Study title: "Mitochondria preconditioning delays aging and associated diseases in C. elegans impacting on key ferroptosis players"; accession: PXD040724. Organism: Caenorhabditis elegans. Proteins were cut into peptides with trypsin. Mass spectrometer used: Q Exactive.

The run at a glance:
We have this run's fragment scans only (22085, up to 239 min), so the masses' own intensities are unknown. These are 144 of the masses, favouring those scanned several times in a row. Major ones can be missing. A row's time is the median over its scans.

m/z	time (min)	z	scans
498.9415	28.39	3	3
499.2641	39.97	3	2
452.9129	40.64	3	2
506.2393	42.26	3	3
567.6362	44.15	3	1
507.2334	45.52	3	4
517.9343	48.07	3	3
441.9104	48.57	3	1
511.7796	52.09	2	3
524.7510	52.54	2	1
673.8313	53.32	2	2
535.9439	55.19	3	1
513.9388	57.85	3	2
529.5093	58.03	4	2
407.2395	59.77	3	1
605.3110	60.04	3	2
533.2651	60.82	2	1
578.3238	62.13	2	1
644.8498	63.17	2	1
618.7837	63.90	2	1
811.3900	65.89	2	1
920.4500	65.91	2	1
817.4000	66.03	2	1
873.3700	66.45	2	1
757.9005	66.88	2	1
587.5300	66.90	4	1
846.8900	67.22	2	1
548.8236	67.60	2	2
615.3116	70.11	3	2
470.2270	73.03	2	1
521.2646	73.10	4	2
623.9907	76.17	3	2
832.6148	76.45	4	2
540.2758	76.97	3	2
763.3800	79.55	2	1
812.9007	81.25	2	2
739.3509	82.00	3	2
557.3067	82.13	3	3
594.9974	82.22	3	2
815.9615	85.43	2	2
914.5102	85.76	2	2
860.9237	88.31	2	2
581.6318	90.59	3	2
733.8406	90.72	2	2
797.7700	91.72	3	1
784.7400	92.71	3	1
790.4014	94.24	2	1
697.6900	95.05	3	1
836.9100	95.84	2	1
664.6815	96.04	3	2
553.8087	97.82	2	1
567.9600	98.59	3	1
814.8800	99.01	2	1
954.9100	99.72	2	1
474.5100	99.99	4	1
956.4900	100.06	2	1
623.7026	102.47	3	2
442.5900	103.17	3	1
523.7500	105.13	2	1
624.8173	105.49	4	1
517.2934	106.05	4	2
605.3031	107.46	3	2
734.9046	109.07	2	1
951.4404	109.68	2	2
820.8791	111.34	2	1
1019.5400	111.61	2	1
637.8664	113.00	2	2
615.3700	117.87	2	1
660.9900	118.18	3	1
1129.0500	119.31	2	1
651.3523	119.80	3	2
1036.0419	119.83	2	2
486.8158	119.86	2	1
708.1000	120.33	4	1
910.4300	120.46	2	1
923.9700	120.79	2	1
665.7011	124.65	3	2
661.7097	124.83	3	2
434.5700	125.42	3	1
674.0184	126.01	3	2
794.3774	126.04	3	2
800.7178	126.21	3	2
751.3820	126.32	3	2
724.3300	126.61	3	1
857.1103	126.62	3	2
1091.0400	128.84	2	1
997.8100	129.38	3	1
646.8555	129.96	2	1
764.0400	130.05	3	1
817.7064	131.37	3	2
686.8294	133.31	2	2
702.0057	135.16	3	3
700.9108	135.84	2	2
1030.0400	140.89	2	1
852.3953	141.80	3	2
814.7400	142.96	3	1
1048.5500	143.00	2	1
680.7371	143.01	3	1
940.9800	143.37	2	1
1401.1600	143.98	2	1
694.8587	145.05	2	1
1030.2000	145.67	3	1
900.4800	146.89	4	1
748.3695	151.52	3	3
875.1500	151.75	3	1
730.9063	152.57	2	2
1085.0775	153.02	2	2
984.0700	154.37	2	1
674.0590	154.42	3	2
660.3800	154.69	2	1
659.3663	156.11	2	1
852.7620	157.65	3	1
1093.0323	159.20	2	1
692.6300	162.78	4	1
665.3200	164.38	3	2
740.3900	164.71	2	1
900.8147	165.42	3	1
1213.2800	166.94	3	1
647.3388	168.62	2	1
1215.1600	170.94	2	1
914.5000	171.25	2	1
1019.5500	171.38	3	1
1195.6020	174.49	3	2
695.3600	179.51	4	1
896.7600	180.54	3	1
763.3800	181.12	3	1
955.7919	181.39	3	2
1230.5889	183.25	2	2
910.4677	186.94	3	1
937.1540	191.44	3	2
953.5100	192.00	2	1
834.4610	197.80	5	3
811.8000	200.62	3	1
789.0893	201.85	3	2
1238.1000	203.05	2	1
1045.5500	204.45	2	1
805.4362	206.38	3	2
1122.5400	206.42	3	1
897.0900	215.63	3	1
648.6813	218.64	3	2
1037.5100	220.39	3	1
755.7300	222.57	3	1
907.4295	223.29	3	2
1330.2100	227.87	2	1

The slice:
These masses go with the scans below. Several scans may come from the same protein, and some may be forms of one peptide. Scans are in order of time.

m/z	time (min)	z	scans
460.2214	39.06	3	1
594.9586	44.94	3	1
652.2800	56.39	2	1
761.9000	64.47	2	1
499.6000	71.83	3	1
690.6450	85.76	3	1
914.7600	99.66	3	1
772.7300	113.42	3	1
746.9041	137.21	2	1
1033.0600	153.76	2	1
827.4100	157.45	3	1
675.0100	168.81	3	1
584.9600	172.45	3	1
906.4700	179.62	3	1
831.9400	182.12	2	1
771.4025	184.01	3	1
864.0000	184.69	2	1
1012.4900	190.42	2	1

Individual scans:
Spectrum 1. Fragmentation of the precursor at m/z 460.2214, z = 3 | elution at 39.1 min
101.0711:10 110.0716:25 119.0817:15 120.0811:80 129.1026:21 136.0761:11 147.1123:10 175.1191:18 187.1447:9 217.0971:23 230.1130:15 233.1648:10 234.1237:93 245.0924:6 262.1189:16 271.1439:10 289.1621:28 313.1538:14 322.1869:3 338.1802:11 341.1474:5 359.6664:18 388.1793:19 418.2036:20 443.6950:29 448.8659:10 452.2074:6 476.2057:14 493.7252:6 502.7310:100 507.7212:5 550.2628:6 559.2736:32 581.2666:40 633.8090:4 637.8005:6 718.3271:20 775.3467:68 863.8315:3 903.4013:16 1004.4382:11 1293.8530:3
Explained peaks:
175.1191 → y1+ +R
289.1621 → y2+ +N
418.2036 → y3+ +E
581.2666 → y4+ +Y
718.3271 → y5+ +H
359.6664 → y5++
775.3467 → y6+ +G
388.1793 → y6++
903.4013 → y7+ +Q
452.2074 → y7++
502.7310 → y8++ +T
559.2736 → y9++ +I
262.1189 → b2+ +NF
443.6950 → y7-NH3++
493.7252 → y8-H2O++
550.2628 → y9-H2O++
245.0924 → b2-NH3+
234.1237 → a2+
230.1130 → int. TQ
101.0711 → Q immonium
110.0716 → H immonium
120.0811 → F immonium
136.0761 → Y immonium
Assignment: NFITQGHYENR
Reliability: confident
Protein: V-type proton ATPase subunit B 1 (vha-12, Q19626)

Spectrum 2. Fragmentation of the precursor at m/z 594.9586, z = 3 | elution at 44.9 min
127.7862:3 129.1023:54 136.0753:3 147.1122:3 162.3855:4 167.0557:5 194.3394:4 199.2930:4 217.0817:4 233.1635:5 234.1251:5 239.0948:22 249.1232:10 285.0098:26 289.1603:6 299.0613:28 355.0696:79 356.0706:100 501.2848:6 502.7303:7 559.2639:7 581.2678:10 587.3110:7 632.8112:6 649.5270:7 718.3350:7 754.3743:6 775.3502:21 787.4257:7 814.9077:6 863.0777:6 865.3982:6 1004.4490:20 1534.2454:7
Against scan 1, the neutral mass is about 404.21 Da heavier. Shared peaks include that scan's y2+, y4+, y5+, y6+, y8++ and y9++.
Explained peaks:
289.1603 → y2+ +NR
581.2678 → y4+ +YE
718.3350 → y5+ +H
775.3502 → y6+ +G
1004.4490 → y8+ +TQ
502.7303 → y8++
559.2639 → y9++ +I
632.8112 → y10++ +F
249.1232 → a2+
136.0753 → Y immonium
Assignment: FEKNFITQGHYENR
Reliability: confident
Protein: V-type proton ATPase subunit B 1 (vha-12, Q19626)

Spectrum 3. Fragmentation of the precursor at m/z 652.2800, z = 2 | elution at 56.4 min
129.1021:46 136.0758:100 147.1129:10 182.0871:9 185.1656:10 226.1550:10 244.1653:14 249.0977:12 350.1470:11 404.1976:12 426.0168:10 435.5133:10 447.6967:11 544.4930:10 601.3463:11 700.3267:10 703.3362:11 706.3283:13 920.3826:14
Explained peaks:
147.1129 → y1+ +K
244.1653 → y2+ +P
404.1976 → y3+ +C[+57.0215]
703.3362 → y6+ +ALD
920.3826 → y8+ +GC[+57.0215]
129.1021 → y1-H2O+
226.1550 → y2-H2O+
136.0758 → Y immonium
Assignment: YGYGC[+57.0215]ALDC[+57.0215]PK
Reliability: confident
Protein: Cell death abnormality protein 1 (ced-1, Q9XWD6)

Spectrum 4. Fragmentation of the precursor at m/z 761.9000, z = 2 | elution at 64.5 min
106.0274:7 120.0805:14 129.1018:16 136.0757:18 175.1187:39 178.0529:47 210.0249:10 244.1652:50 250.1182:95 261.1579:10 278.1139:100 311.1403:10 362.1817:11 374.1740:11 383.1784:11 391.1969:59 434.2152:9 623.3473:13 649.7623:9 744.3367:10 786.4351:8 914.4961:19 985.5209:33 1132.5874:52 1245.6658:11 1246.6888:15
Explained peaks:
244.1652 → y2+ +PK
914.4961 → y8+
985.5209 → y9+ +A
1132.5874 → y10+ +F
1245.6658 → y11+ +L
623.3473 → y11++
278.1139 → b2+ +NY
391.1969 → b3+ +L
129.1018 → y1-H2O+
374.1740 → b3-NH3+
250.1182 → a2+
261.1579 → int. LF
120.0805 → F immonium
136.0757 → Y immonium
Assignment: NYLFAENVEAKPK
Reliability: probable
Protein: NADH dehydrogenase [ubiquinone] 1 alpha subcomplex subunit 6 (nuo-3, O18236)

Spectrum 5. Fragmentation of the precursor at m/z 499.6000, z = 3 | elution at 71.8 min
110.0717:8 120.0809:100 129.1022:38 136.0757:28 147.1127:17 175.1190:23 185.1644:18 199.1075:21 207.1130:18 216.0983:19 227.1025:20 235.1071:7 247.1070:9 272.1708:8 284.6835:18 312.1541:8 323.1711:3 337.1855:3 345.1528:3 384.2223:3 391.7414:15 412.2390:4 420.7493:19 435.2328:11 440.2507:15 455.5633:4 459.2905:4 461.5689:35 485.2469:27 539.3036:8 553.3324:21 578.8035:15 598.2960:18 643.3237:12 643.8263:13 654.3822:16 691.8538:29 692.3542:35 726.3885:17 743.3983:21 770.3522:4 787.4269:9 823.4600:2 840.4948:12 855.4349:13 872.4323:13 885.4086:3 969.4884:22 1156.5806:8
Explained peaks:
175.1190 → y1+ +R
272.1708 → y2+ +P
435.2328 → y3+ +Y
598.2960 → y4+ +Y
726.3885 → y5+ +K
855.4349 → y6+ +E
1156.5806 → y9+ +STL
578.8035 → y9++
643.3237 → y10++ +E
691.8538 → y11++ +P
461.5689 → y11+++
136.0757 → Y immonium
643.8263 → y10++ isotope
692.3542 → y11++ isotope
Assignment: IPESTLEKYYPR as its M+1 isotope
Reliability: confident
Protein: V-type proton ATPase subunit B 1 (vha-12, Q19626)

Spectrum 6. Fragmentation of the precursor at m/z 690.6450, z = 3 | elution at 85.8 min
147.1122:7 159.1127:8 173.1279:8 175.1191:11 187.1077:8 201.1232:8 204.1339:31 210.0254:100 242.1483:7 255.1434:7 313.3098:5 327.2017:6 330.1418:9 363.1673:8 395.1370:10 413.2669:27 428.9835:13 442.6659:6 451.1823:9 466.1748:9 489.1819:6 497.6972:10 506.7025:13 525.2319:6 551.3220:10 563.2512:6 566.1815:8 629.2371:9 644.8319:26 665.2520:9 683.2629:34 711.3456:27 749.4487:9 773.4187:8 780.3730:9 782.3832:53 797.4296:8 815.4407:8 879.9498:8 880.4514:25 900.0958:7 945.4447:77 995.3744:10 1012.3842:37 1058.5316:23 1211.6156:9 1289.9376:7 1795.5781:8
Explained peaks:
147.1122 → y1+ +K
204.1339 → y2+ +G
159.1127 → y3++ +I
551.3220 → y5+ +YA
711.3456 → y6+ +C[+57.0215]
782.3832 → y7+ +A
945.4447 → y8+ +Y
1058.5316 → y9+ +L
683.2629 → b6+
442.6659 → b8++ +SN
1012.3842 → b9+ +Q
506.7025 → b9++
563.2512 → b10++ +L
187.1077 → y2-NH3+
566.1815 → b5-H2O+
665.2520 → b6-H2O+
995.3744 → b9-NH3+
497.6972 → b9-H2O++
242.1483 → int. QL
330.1418 → int. SNQ
395.1370 → int. YAC[+57.0215]
466.1748 → int. AC[+57.0215]YA
Assignment: EDHSDVSNQLYAC[+57.0215]YAIGK
Reliability: confident
Protein: V-type proton ATPase subunit B 1 (vha-12, Q19626)

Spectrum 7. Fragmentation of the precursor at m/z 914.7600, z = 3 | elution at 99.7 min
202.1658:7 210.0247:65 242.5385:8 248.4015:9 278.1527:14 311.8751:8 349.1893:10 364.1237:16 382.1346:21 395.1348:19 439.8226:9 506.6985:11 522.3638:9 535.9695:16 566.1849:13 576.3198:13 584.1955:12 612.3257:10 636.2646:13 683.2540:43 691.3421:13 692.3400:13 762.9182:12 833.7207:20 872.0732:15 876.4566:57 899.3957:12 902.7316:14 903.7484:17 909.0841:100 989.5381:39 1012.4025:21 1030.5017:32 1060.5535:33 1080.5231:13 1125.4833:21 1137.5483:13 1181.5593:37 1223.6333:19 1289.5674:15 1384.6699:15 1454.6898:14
Compared with scan 6, this peptide measures about 672.35 Da heavier. The peaks in common include that scan's b6+, b9+ and b9++.
Explained peaks:
278.1527 → y2+ +MK
349.1893 → y3+ +A
576.3198 → y5+ +VQ
691.3421 → y6+ +D
876.4566 → y8+ +GK
989.5381 → y9+ +I
1223.6333 → y11+ +YA
612.3257 → y11++
692.3400 → y12++ +C[+57.0215]
1454.6898 → y13+ +A
1030.5017 → y18++
1137.5483 → y20++ +DV
382.1346 → b3+ +EDH
584.1955 → b5+ +SD
683.2540 → b6+ +V
1012.4025 → b9+ +SNQ
506.6985 → b9++
1125.4833 → b10+ +L
364.1237 → b3-H2O+
566.1849 → b5-H2O+
636.2646 → b11-NH3++
1289.5674 → b23-H2O++
909.0841 → prec-NH3+++
395.1348 → int. YAC[+57.0215]
Assignment: EDHSDVSNQLYAC[+57.0215]YAIGKDVQAMK
Reliability: confident
Protein: V-type proton ATPase subunit B 1 (vha-12, Q19626)

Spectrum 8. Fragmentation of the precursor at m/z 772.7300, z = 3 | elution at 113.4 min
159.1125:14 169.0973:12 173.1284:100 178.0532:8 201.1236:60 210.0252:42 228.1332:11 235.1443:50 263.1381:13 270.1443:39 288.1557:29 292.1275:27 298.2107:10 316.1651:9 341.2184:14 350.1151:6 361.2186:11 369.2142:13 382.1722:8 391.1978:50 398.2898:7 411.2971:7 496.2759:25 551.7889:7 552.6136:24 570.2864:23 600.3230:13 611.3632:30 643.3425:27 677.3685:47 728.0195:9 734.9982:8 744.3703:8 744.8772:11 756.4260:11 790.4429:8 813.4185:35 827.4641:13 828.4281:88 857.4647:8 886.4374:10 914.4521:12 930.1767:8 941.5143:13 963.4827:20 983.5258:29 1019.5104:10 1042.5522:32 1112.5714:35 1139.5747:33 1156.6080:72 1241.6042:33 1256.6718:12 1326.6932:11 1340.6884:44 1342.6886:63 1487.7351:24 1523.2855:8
Explained peaks:
361.2186 → y3+ +VSR
611.3632 → y5+ +HI
813.4185 → y7+ +SD
983.5258 → y9+ +GL
1112.5714 → y10+ +E
1241.6042 → y11+ +E
1340.6884 → y12+ +V
1487.7351 → y13+ +F
744.3703 → y13++
828.4281 → y15++ +PA
963.4827 → y18++ +VGN
263.1381 → b2+ +VY
391.1978 → b3+ +Q
1019.5104 → b19-NH3++
235.1443 → a2+
316.1651 → int. PAF
744.8772 → y13++ isotope
Assignment: VYQVGNPAFVEEGLSDHIVSR
Reliability: confident
Protein: EKC/KEOPS complex subunit TPRKB (CELE_W03F8.4, O44566)
Another precursor seems to contribute: TVSVNTNALFFTTK [z=2] - b2+ 201.1236, b3+ 288.1557, y4+ 496.2759, y5+ 643.3425, y6+ 756.4260, y7+ 827.4641, y9+ 1042.5522, y12+ 1342.6886

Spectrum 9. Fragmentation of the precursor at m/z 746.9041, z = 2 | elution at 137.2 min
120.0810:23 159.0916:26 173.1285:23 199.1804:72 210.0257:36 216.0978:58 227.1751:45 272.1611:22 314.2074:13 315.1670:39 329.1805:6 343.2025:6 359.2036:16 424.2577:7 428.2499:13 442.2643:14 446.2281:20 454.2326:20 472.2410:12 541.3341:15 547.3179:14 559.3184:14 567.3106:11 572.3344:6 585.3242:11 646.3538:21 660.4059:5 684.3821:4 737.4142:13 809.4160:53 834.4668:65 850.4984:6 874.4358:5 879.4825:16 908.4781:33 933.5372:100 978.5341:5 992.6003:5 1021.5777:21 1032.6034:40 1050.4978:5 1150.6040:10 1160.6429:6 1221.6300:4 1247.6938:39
Explained peaks:
359.2036 → y3+ +PSR
446.2281 → y4+ +S
559.3184 → y5+ +L
646.3538 → y6+ +S
809.4160 → y7+ +Y
908.4781 → y8+ +V
1021.5777 → y9+ +L
1150.6040 → y10+ +E
1221.6300 → y11+ +A
272.1611 → b3+ +SLA
343.2025 → b4+ +A
472.2410 → b5+ +E
585.3242 → b6+ +L
684.3821 → b7+ +V
454.2326 → b5-H2O+
567.3106 → b6-H2O+
173.1285 → a2+
Assignment: SLAAELVYSLSPSR
Reliability: confident
Protein: EKC/KEOPS complex subunit TPRKB (CELE_W03F8.4, O44566)

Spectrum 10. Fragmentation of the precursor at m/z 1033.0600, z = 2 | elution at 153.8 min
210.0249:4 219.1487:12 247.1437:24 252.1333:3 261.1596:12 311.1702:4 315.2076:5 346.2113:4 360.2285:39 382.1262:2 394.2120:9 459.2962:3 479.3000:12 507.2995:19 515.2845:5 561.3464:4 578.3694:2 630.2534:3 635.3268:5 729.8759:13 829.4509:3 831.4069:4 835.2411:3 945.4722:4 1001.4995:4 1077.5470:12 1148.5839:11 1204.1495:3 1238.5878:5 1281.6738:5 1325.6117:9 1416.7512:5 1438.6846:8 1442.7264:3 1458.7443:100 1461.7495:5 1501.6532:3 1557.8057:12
Explained peaks:
635.3268 → y5+
1077.5470 → y9+
1148.5839 → y10+ +A
1458.7443 → y13+ +PNV
729.8759 → y13++
1557.8057 → y14+ +V
247.1437 → b2+ +FV
360.2285 → b3+ +L
507.2995 → b4+ +F
219.1487 → a2+
479.3000 → a4+
261.1596 → int. LF
311.1702 → int. VPN
459.2962 → int. VLFV
Assignment: FVLFVPNVANSQIQFNAR as its M+1 isotope
Reliability: probable

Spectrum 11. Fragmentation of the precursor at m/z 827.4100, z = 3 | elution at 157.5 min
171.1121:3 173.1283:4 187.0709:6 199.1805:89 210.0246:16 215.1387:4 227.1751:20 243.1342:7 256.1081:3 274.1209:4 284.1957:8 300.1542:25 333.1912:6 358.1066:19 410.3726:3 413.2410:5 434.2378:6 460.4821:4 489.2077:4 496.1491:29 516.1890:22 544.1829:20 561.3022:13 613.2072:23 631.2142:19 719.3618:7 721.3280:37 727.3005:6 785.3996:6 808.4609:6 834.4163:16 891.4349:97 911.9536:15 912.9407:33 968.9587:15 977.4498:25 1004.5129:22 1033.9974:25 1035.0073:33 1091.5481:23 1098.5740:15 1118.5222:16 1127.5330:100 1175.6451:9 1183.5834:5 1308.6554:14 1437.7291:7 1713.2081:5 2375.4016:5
Explained peaks: -
Assignment: unknown
Some peaks fit a peptide that may have been co-isolated: C[+57.0215]VDWSIGLC[+57.0215]TGGAQK [z=2] - y6+ 561.3022, y7+ 721.3280, y8+ 834.4163, y9+ 891.4349, y10+ 1004.5129, y11+ 1091.5481

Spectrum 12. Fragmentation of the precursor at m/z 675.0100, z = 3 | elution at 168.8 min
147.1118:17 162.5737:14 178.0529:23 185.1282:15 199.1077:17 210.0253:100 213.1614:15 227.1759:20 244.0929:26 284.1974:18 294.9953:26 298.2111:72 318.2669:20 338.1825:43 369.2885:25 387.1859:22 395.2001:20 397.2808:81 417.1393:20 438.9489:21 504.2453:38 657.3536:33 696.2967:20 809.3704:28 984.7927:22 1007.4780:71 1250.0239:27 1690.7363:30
Explained peaks: -
Assignment: unidentified

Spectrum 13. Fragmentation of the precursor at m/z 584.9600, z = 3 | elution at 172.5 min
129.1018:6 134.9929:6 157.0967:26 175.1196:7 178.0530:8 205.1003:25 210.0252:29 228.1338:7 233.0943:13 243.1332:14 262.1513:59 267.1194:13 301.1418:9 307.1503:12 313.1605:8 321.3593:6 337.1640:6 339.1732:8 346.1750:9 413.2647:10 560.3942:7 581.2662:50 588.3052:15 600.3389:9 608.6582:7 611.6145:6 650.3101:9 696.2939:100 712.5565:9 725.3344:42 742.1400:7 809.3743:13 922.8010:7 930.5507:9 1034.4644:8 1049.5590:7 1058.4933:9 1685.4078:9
Explained peaks: -
Assignment: unassigned

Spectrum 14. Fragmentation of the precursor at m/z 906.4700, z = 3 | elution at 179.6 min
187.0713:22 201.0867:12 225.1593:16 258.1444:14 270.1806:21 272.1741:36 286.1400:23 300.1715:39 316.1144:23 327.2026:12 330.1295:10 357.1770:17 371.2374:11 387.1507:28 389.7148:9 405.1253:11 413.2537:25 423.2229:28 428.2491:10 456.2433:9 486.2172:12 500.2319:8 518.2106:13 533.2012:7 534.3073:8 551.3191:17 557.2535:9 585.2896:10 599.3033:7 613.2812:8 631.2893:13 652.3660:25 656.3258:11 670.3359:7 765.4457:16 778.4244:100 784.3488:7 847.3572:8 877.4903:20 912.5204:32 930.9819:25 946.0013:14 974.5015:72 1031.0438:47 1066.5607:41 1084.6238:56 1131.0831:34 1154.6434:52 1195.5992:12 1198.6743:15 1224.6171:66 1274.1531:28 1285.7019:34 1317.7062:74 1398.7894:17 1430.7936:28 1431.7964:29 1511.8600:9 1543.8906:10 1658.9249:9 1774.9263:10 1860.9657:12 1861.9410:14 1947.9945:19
Explained peaks:
423.2229 → y3+ +FEK
551.3191 → y4+ +K
652.3660 → y5+ +T
765.4457 → y6+ +L
912.5204 → y7+ +F
1154.6434 → y9+ +LE
1317.7062 → y10+ +Y
1430.7936 → y11+ +L
1543.8906 → y12+ +L
1860.9657 → y15+ +SDD
930.9819 → y15++
1947.9945 → y16+ +S
974.5015 → y16++
1031.0438 → y17++ +L
1066.5607 → y18++ +A
1131.0831 → y19++ +E
1195.5992 → y20++ +E
270.1806 → b3+ +AVV
327.2026 → b4+ +G
456.2433 → b5+ +E
585.2896 → b6+ +E
656.3258 → b7+ +A
258.1444 → y2-H2O+
428.2491 → a5+
187.0713 → int. GE
201.0867 → int. EA
286.1400 → int. VGE
316.1144 → int. GEE
330.1295 → int. EEA
387.1507 → int. GEEA
405.1253 → int. SSDD
1431.7964 → y11+ isotope
Assignment: AVVGEEALSSDDLLYLEFLTKFEK as its M+1 isotope
Reliability: confident
Protein: V-type proton ATPase subunit B 1 (vha-12, Q19626)

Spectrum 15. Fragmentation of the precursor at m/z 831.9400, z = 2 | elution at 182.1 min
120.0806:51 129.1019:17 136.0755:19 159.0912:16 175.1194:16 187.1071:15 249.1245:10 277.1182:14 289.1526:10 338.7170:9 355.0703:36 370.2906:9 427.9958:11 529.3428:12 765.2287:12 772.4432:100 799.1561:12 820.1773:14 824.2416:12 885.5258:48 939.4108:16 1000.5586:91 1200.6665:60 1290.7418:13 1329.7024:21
Explained peaks:
175.1194 → y1+ +R
529.3428 → y4+ +QLL
772.4432 → y6+ +GW
885.5258 → y7+ +I
1000.5586 → y8+ +D
1200.6665 → y10+ +SL
1329.7024 → y11+ +E
187.1071 → b2+ +SV
249.1245 → int. FE-CO
277.1182 → int. FE
120.0806 → F immonium
159.0912 → W immonium
Assignment: SVFESLDIGWQLLR
Reliability: probable
Protein: V-type proton ATPase subunit B 1 (vha-12, Q19626)

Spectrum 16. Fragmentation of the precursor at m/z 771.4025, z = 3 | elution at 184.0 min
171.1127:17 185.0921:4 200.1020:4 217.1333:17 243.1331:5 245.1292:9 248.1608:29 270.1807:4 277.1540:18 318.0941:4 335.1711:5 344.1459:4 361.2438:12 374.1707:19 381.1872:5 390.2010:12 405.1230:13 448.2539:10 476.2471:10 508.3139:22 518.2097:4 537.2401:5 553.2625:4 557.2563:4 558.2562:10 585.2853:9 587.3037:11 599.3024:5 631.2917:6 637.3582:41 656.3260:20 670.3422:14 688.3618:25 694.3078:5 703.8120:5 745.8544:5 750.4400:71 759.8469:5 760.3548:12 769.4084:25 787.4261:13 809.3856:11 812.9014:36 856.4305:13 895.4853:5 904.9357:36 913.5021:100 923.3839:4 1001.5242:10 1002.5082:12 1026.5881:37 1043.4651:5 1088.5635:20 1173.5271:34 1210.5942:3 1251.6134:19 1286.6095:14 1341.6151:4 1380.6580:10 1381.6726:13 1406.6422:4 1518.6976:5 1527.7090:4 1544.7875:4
Explained peaks:
248.1608 → y2+ +TK
361.2438 → y3+ +L
508.3139 → y4+ +F
637.3582 → y5+ +E
750.4400 → y6+ +L
913.5021 → y7+ +Y
1026.5881 → y8+ +L
171.1127 → b2+ +AV
270.1807 → b3+ +V
585.2853 → b6+ +GEE
656.3260 → b7+ +A
769.4084 → b8+ +L
1173.5271 → b12+
1286.6095 → b13+ +L
895.4853 → y7-H2O+
448.2539 → y7-H2O++
1381.6726 → b14-H2O+
243.1331 → int. LE
277.1540 → int. LY
318.0941 → int. SDD
344.1459 → int. DDL
390.2010 → int. LEF
405.1230 → int. SSDD
553.2625 → int. YLEF
Assignment: AVVGEEALSSDDLLYLEFLTK
Reliability: confident
Protein: V-type proton ATPase subunit B 1 (vha-12, Q19626)

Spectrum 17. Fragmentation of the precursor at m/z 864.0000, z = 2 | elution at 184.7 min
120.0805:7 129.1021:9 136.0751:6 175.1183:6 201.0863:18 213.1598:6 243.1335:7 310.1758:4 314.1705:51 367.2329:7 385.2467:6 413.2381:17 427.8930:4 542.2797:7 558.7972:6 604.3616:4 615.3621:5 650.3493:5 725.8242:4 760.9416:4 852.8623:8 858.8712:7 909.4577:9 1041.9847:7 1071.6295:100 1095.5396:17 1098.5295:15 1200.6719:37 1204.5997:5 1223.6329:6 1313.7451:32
Explained peaks:
175.1183 → y1+ +R
615.3621 → y6+
1071.6295 → y10+
1200.6719 → y11+ +E
1313.7451 → y12+ +L
201.0863 → b2+ +AE
314.1705 → b3+ +L
413.2381 → b4+ +V
385.2467 → a4+
213.1598 → int. LV
243.1335 → int. EL
120.0805 → F immonium
Assignment: AELVLEPFVLLAAANR as its M+1 isotope
Reliability: probable
Protein: EKC/KEOPS complex subunit TPRKB (CELE_W03F8.4, O44566)

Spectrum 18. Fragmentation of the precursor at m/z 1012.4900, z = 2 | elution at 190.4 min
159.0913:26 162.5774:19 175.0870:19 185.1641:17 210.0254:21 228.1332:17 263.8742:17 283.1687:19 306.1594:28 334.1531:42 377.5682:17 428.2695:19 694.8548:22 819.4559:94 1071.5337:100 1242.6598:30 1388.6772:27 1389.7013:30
Explained peaks:
819.4559 → y7+
1071.5337 → y9+ +HD
694.8548 → y12++ +FGL
334.1531 → b2+ +FW
306.1594 → a2+
159.0913 → W immonium
Assignment: FWWDFGLHDMPLGVFR as its M+1 isotope
Reliability: probable
Protein: NADH dehydrogenase [ubiquinone] 1 alpha subcomplex subunit 6 (nuo-3, O18236)

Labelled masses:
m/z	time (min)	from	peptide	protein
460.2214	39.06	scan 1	NFITQGHYENR	vha-12
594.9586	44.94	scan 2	FEKNFITQGHYENR	vha-12
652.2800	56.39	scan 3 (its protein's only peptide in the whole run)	YGYGC[+57.0215]ALDC[+57.0215]PK	ced-1 (rests on one peptide)
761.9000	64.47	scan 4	NYLFAENVEAKPK	nuo-3
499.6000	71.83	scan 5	IPESTLEKYYPR as its M+1 isotope	vha-12
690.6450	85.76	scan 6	EDHSDVSNQLYAC[+57.0215]YAIGK	vha-12
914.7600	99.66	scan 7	EDHSDVSNQLYAC[+57.0215]YAIGKDVQAMK	vha-12
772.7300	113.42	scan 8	VYQVGNPAFVEEGLSDHIVSR	EKC/KEOPS complex subunit TPRKB (O44566)
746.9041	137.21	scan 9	SLAAELVYSLSPSR	EKC/KEOPS complex subunit TPRKB (O44566)
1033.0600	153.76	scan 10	FVLFVPNVANSQIQFNAR as its M+1 isotope	-
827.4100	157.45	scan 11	not assigned	-
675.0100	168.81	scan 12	not assigned	-
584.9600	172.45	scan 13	not assigned	-
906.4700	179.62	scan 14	AVVGEEALSSDDLLYLEFLTKFEK as its M+1 isotope	vha-12
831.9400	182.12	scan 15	SVFESLDIGWQLLR	vha-12
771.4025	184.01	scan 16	AVVGEEALSSDDLLYLEFLTK	vha-12
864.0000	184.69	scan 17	AELVLEPFVLLAAANR as its M+1 isotope	EKC/KEOPS complex subunit TPRKB (O44566)
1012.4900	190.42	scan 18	FWWDFGLHDMPLGVFR as its M+1 isotope	nuo-3

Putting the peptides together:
- Scans 1, 2, 5, 6, 7, 14, 15 and 16: 8 peptides of V-type proton ATPase subunit B 1 (vha-12, Q19626). These scans cover residues 393-465 and 475-486 of its 491 residues.
- Scans 4 and 18: 2 peptides of NADH dehydrogenase [ubiquinone] 1 alpha subcomplex subunit 6 (nuo-3, O18236). These scans cover residues 48-63 and 108-120 of its 131 residues.
- Scans 8, 9 and 17: 3 peptides of EKC/KEOPS complex subunit TPRKB (CELE_W03F8.4, O44566). These scans cover residues 52-67, 81-94 and 155-175 of its 183 residues.